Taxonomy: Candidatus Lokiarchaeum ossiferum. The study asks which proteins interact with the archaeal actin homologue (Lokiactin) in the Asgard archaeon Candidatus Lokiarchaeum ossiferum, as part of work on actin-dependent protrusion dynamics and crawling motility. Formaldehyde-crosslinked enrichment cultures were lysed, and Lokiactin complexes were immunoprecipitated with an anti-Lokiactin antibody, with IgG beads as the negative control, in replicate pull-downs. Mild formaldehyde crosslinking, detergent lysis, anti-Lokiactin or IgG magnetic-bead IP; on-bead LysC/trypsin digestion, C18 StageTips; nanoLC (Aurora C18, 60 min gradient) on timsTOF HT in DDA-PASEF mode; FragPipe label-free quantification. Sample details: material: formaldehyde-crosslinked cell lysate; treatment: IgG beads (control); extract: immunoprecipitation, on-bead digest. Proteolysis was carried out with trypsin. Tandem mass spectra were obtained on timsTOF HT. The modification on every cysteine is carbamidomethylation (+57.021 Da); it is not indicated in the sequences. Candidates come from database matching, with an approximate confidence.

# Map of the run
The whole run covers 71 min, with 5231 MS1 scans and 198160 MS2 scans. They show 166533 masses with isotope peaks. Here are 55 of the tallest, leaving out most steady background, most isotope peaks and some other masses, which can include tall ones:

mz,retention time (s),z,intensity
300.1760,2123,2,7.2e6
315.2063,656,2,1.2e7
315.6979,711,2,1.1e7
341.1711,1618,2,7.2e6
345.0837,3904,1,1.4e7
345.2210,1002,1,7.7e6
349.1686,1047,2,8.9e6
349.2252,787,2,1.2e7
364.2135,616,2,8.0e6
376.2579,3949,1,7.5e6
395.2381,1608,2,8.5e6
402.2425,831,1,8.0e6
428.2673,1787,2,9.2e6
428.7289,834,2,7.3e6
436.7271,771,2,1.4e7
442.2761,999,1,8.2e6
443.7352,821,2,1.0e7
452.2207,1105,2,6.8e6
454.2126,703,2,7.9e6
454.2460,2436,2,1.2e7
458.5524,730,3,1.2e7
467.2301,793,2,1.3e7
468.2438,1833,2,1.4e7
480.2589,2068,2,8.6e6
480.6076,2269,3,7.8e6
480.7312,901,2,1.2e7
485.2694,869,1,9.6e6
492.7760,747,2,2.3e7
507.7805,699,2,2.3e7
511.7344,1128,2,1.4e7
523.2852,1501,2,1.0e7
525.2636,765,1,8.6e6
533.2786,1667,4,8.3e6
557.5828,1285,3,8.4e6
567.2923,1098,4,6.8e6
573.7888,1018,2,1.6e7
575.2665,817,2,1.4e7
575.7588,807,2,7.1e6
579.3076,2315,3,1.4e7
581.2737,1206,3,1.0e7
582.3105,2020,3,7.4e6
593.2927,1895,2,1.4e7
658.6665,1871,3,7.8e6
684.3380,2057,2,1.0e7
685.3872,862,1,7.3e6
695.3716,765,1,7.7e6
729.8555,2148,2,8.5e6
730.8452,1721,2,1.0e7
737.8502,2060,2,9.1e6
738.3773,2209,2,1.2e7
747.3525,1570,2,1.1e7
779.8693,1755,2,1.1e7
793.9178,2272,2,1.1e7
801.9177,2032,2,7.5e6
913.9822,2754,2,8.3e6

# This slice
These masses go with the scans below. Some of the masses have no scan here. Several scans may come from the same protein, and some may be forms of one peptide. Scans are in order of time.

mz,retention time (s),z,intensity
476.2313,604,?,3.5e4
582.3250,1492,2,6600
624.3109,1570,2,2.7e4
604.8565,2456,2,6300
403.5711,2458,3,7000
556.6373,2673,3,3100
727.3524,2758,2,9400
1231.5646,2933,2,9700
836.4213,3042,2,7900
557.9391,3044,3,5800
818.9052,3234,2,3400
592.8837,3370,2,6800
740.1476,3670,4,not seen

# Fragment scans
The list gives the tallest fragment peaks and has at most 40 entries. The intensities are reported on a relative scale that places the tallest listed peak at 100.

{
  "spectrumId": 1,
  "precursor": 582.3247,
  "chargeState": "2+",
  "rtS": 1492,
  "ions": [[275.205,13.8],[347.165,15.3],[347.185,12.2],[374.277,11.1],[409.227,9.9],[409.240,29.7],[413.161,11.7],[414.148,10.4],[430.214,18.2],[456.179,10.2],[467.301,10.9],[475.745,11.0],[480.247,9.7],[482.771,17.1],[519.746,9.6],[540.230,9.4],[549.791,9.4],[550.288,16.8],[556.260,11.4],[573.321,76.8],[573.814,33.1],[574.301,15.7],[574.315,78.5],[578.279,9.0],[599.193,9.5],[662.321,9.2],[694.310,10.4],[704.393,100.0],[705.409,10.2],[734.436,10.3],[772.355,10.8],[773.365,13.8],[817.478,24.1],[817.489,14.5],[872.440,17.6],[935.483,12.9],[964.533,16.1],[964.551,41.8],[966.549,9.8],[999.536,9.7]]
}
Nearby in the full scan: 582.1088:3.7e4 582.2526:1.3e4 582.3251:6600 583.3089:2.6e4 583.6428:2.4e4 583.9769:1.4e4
Possible sequences:
* QAFLSNEVKK [0.99]
From: Helicase ATP-binding domain-containing protein (NEF87_001046, A0ABY6HQD2)
Labelled peaks:
m/z 704.393: y(6)
m/z 573.321: precursor-H2O^2
m/z 964.551: y(8)
m/z 573.814: precursor-NH3^2
m/z 409.240: y(7)^2
m/z 817.478: y(7)
m/z 482.771: y(8)^2
m/z 347.165: b(3)
m/z 275.205: y(2)
m/z 374.277: y(3)
m/z 772.355: b(7)-H2O
m/z 999.536: b(9)-H2O

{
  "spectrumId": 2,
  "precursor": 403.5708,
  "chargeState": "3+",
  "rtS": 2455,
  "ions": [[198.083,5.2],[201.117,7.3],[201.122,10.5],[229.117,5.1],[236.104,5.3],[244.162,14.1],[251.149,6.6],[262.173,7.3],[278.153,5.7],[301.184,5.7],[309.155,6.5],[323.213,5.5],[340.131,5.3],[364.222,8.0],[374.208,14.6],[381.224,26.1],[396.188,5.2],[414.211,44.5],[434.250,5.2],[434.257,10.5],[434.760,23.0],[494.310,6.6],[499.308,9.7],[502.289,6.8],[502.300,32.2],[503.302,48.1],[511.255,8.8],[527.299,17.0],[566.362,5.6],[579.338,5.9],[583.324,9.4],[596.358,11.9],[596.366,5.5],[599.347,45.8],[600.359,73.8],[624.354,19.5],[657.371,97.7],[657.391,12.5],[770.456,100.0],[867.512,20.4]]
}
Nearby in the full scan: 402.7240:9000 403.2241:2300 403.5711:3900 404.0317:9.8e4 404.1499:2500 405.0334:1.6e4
Possible sequences:
* EVIPLYIHPK [0.99]
From: Helicase ATP-binding domain-containing protein (NEF87_001046, A0ABY6HQD2)
Labelled peaks:
m/z 770.456: y(6)
m/z 657.371: y(5)
m/z 414.211: int. YIH
m/z 381.224: y(3)
m/z 867.512: y(7)
m/z 527.299: int. LYIH
m/z 374.208: int. PLY
m/z 244.162: y(2)
m/z 434.257: y(7)^2
m/z 201.122: a(2)
m/z 494.310: y(4)
m/z 229.117: b(2)

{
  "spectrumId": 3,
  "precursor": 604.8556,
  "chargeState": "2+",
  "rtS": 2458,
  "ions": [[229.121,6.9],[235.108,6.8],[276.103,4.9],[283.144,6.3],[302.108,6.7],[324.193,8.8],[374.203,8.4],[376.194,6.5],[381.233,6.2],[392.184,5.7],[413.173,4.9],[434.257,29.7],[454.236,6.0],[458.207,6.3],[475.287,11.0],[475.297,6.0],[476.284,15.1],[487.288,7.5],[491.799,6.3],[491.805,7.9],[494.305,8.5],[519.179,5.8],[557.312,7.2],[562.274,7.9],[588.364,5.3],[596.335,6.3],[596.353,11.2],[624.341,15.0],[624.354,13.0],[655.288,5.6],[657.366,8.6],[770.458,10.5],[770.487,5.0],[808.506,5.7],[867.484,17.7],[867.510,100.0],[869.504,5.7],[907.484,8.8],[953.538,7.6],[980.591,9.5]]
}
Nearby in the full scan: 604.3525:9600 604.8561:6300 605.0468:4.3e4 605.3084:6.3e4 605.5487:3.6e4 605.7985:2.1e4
The same neutral mass as scan 2, in a different charge state and at about the same time. Shared peaks include that scan's b(2), y(4), y(5), y(6), y(7) and y(7)^2.
Possible sequences:
* EVIPLYIHPK [0.99]
From: Helicase ATP-binding domain-containing protein (NEF87_001046, A0ABY6HQD2)
Labelled peaks:
m/z 867.510: y(7)
m/z 434.257: y(7)^2
m/z 770.458: y(6)
m/z 980.591: y(8)
m/z 324.193: b(3)-H2O
m/z 657.366: y(5)
m/z 494.305: y(4)
m/z 487.288: int. IPLY
m/z 229.121: b(2)
m/z 596.335: precursor-NH3^2

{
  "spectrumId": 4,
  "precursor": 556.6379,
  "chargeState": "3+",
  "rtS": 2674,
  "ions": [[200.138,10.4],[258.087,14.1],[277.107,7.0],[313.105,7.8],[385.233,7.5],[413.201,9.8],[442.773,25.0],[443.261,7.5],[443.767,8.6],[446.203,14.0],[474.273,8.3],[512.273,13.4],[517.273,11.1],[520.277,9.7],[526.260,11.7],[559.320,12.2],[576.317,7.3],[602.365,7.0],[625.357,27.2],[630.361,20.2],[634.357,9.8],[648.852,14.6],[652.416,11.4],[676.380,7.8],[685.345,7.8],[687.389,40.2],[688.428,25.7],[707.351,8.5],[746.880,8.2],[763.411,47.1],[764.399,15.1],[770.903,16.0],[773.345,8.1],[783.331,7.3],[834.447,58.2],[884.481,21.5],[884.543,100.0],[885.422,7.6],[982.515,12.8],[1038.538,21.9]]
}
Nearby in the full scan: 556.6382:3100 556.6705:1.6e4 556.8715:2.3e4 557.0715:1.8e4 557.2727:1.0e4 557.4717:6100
Possible sequences:
* KLGSMLGFASFRPEK [0.99]
From: Helicase ATP-binding domain-containing protein (NEF87_001046, A0ABY6HQD2)
Labelled peaks:
m/z 834.447: b(8)
m/z 763.411: y(6)
m/z 687.389: b(7)
m/z 1038.538: y(9)
m/z 630.361: b(6)
m/z 512.273: y(4)-NH3
m/z 517.273: b(5)
m/z 676.380: y(5)
m/z 685.345: y(12)^2
m/z 576.317: y(10)^2

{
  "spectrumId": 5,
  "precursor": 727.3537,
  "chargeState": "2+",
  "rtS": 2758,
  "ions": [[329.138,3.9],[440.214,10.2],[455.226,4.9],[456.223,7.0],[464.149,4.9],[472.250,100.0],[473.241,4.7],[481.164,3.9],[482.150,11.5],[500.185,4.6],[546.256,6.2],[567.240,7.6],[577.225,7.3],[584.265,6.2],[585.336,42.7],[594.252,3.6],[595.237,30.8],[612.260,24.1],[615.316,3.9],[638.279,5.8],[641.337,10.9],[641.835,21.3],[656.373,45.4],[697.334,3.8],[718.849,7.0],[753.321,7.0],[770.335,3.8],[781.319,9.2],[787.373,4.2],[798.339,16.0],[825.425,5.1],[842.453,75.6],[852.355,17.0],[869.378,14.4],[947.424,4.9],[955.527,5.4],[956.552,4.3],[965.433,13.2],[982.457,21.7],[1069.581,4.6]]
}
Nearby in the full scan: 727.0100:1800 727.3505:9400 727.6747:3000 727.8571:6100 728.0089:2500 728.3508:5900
Possible sequences:
* DGPDNLWALPNNK [0.99]
From: Helicase ATP-binding domain-containing protein (NEF87_001046, A0ABY6HQD2)
Labelled peaks:
m/z 472.250: y(4)
m/z 842.453: y(7)
m/z 656.373: y(6)
m/z 585.336: y(5)
m/z 595.237: b(6)-NH3
m/z 612.260: b(6)
m/z 982.457: b(9)
m/z 852.355: b(8)-NH3
m/z 798.339: b(7)
m/z 869.378: b(8)
m/z 965.433: b(9)-NH3
m/z 482.150: b(5)-NH3
m/z 641.337: y(11)^2
m/z 440.214: int. PDNL
m/z 781.319: b(7)-NH3
m/z 718.849: precursor-NH3^2
m/z 584.265: a(6)
m/z 955.527: y(8)
m/z 825.425: y(7)-NH3
m/z 455.226: y(4)-NH3
m/z 1069.581: y(9)
m/z 481.164: b(5)-H2O
m/z 697.334: int. PDNLWA
m/z 594.252: b(6)-H2O

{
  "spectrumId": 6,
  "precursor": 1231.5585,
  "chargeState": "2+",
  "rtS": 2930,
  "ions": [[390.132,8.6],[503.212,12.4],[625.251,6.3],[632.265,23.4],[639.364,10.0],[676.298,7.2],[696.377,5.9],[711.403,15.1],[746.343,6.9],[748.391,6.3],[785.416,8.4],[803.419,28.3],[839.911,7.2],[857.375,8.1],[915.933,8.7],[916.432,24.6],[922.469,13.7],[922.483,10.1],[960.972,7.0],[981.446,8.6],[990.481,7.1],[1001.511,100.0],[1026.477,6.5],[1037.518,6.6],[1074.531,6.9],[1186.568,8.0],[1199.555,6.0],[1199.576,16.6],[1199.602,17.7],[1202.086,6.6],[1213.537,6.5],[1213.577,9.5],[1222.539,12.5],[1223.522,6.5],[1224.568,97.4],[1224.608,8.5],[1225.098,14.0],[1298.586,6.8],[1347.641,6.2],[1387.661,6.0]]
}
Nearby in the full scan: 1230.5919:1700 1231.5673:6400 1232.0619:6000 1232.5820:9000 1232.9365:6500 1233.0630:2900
Possible sequences:
* MEEIEPQPFEESVANDAELER [0.60]
From: Helicase ATP-binding domain-containing protein (NEF87_001046, A0ABY6HQD2), if the peptide is right
Labelled peaks:
m/z 632.265: b(5)
m/z 1222.539: precursor-H2O^2
m/z 503.212: b(4)
m/z 915.933: y(16)^2
m/z 390.132: b(3)
m/z 857.375: b(7)
m/z 746.343: y(13)-NH3^2

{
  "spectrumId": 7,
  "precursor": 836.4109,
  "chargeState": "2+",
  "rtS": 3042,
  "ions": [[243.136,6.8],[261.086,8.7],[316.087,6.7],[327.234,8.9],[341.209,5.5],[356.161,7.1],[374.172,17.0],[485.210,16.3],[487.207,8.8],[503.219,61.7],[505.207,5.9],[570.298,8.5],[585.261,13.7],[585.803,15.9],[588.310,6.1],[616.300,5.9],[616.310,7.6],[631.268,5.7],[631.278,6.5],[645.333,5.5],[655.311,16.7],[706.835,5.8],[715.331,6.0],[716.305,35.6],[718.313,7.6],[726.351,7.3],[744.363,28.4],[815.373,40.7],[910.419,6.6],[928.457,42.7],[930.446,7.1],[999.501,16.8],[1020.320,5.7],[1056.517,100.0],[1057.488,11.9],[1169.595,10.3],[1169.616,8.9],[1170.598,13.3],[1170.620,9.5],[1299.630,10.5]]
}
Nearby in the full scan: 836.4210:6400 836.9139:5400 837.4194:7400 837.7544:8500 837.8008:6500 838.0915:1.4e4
Possible sequences:
* EIMEIGAIVMDDAHK [0.99]
From: Helicase ATP-binding domain-containing protein (NEF87_001046, A0ABY6HQD2)
Labelled peaks:
m/z 1056.517: y(10)
m/z 503.219: b(4)
m/z 928.457: y(8)
m/z 815.373: y(7)
m/z 716.305: y(6)
m/z 744.363: b(7)
m/z 374.172: b(3)
m/z 999.501: y(9)
m/z 655.311: b(6)-H2O
m/z 485.210: b(4)-H2O
m/z 585.261: y(5)
m/z 1170.598: y(11) M+1
m/z 1169.595: y(11)
m/z 726.351: b(7)-H2O
m/z 356.161: b(3)-H2O
m/z 243.136: b(2)
m/z 588.310: a(5)
m/z 715.331: y(13)^2
m/z 616.300: b(5)
m/z 706.835: y(13)-NH3^2

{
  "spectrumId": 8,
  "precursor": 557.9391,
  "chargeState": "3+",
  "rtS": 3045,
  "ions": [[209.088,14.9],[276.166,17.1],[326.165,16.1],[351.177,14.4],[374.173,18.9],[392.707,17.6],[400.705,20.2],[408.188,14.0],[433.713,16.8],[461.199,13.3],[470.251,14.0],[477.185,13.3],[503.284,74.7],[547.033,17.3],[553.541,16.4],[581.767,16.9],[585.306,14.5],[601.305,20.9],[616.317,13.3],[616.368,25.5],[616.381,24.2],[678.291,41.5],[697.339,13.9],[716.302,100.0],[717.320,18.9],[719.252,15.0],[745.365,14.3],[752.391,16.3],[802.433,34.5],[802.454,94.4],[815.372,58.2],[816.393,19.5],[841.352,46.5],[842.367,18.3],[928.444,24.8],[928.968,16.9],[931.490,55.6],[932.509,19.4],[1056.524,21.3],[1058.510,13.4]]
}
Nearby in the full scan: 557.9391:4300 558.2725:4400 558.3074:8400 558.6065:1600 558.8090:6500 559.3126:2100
Same neutral mass as scan 7, at another charge and at about the same time. Shared peaks include that scan's b(3), y(6), y(7), y(8) and y(10).
Possible sequences:
* EIMEIGAIVMDDAHK [0.90]
From: Helicase ATP-binding domain-containing protein (NEF87_001046, A0ABY6HQD2)
Labelled peaks:
m/z 716.302: y(6)
m/z 815.372: y(7)
m/z 928.444: y(8)
m/z 1056.524: y(10)
m/z 374.173: b(3)
m/z 585.306: y(11)^2
m/z 408.188: y(7)^2

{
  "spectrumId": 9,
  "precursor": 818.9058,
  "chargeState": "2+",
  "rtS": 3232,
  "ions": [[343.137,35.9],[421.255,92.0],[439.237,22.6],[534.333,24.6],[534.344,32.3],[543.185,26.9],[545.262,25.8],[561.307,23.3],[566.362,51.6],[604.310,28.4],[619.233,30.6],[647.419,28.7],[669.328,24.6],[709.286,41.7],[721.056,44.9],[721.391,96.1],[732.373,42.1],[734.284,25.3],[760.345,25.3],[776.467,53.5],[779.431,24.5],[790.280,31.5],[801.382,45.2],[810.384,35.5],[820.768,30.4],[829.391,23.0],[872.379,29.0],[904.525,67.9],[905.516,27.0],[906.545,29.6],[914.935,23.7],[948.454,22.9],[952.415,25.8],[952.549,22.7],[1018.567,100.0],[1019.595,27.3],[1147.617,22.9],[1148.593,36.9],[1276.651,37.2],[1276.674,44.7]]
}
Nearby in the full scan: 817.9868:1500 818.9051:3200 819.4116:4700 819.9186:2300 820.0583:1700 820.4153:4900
Possible sequences:
* SSWEENGAEILFVR [0.99]
From: Helicase ATP-binding domain-containing protein (NEF87_001046, A0ABY6HQD2)
Labelled peaks:
m/z 1018.567: y(9)
m/z 421.255: y(3)
m/z 904.525: y(8)
m/z 776.467: y(6)
m/z 1276.651: y(11)
m/z 343.137: b(3)-H2O
m/z 810.384: precursor-NH3^2
m/z 534.344: y(4)
m/z 619.233: b(5)
m/z 647.419: y(5)
m/z 1147.617: y(10)

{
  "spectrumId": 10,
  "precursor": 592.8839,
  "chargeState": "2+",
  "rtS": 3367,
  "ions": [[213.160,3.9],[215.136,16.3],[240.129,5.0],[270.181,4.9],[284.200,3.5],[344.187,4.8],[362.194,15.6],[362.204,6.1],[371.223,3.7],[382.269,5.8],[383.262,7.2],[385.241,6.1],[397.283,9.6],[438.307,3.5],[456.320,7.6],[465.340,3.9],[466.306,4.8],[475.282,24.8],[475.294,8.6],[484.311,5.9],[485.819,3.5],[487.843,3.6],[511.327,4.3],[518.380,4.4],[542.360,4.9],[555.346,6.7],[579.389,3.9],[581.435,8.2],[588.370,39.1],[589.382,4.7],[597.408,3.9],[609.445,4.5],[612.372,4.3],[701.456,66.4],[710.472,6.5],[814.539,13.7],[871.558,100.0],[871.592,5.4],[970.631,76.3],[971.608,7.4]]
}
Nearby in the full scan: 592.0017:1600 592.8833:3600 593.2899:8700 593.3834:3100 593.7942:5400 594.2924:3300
Possible sequences:
* TLVGLLIIQSK [0.99]
From: Helicase ATP-binding domain-containing protein (NEF87_001046, A0ABY6HQD2)
Labelled peaks:
m/z 871.558: y(8)
m/z 970.631: y(9)
m/z 701.456: y(6)
m/z 588.370: y(5)
m/z 475.282: y(4)
m/z 215.136: b(2)
m/z 814.539: y(7)
m/z 397.283: int. GLLI
m/z 456.320: a(5)
m/z 383.262: int. LVGL
m/z 710.472: b(7)
m/z 362.204: y(3)
m/z 484.311: b(5)
m/z 542.360: y(10)^2
m/z 270.181: int. LVG
m/z 466.306: b(5)-H2O
m/z 344.187: y(3)-H2O
m/z 213.160: int. LV
m/z 579.389: b(6)-H2O
m/z 371.223: b(4)
m/z 485.819: y(9)^2

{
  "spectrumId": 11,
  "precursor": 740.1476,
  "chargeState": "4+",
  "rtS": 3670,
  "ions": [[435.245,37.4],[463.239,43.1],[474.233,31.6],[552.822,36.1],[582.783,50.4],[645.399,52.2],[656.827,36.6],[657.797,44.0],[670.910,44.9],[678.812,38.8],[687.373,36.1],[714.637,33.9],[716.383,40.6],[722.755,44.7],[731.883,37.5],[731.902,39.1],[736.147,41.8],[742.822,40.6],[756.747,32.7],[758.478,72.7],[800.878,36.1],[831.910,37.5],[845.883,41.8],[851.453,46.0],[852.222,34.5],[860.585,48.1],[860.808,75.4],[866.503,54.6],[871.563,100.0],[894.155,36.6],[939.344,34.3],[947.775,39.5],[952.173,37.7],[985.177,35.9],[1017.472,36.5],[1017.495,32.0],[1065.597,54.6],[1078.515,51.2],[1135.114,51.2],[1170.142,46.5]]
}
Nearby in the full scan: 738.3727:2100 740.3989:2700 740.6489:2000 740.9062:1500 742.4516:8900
Possible sequences:
* NYTIQAHPAETEYVIDQIILEQIKK [0.90]
From: Helicase ATP-binding domain-containing protein (NEF87_001046, A0ABY6HQD2)
Labelled peaks:
m/z 871.563: y(7)
m/z 758.478: y(6)
m/z 866.503: y(14)^2
m/z 1065.597: y(18)^2
m/z 645.399: y(5)
m/z 670.910: y(11)^2
m/z 463.239: b(8)^2
m/z 894.155: y(23)^3
m/z 800.878: b(14)-NH3^2
m/z 474.233: b(4)-H2O

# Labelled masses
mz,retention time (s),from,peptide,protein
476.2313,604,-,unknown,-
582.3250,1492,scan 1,QAFLSNEVKK,Helicase ATP-binding domain-containing protein (A0ABY6HQD2)
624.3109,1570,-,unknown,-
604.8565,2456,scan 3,EVIPLYIHPK,Helicase ATP-binding domain-containing protein (A0ABY6HQD2)
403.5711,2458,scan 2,EVIPLYIHPK,Helicase ATP-binding domain-containing protein (A0ABY6HQD2)
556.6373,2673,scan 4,KLGSMLGFASFRPEK,Helicase ATP-binding domain-containing protein (A0ABY6HQD2)
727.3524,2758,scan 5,DGPDNLWALPNNK,Helicase ATP-binding domain-containing protein (A0ABY6HQD2)
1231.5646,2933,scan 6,MEEIEPQPFEESVANDAELER (uncertain),"Helicase ATP-binding domain-containing protein (A0ABY6HQD2), if the peptide is right"
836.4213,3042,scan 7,EIMEIGAIVMDDAHK,Helicase ATP-binding domain-containing protein (A0ABY6HQD2)
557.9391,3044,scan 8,EIMEIGAIVMDDAHK,Helicase ATP-binding domain-containing protein (A0ABY6HQD2)
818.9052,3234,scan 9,SSWEENGAEILFVR,Helicase ATP-binding domain-containing protein (A0ABY6HQD2)
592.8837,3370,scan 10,TLVGLLIIQSK,Helicase ATP-binding domain-containing protein (A0ABY6HQD2)
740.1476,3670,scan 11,NYTIQAHPAETEYVIDQIILEQIKK,Helicase ATP-binding domain-containing protein (A0ABY6HQD2)

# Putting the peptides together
- Scans 1, 2, 3, 4, 5, 7, 8, 9, 10 and 11: 8 peptides of Helicase ATP-binding domain-containing protein (NEF87_001046, A0ABY6HQD2). These scans cover residues 67-77, 152-166, 374-387, 496-505, 700-714, 718-730, 770-779 and 781-805 of its 849 residues. Scan 6 may belong here too.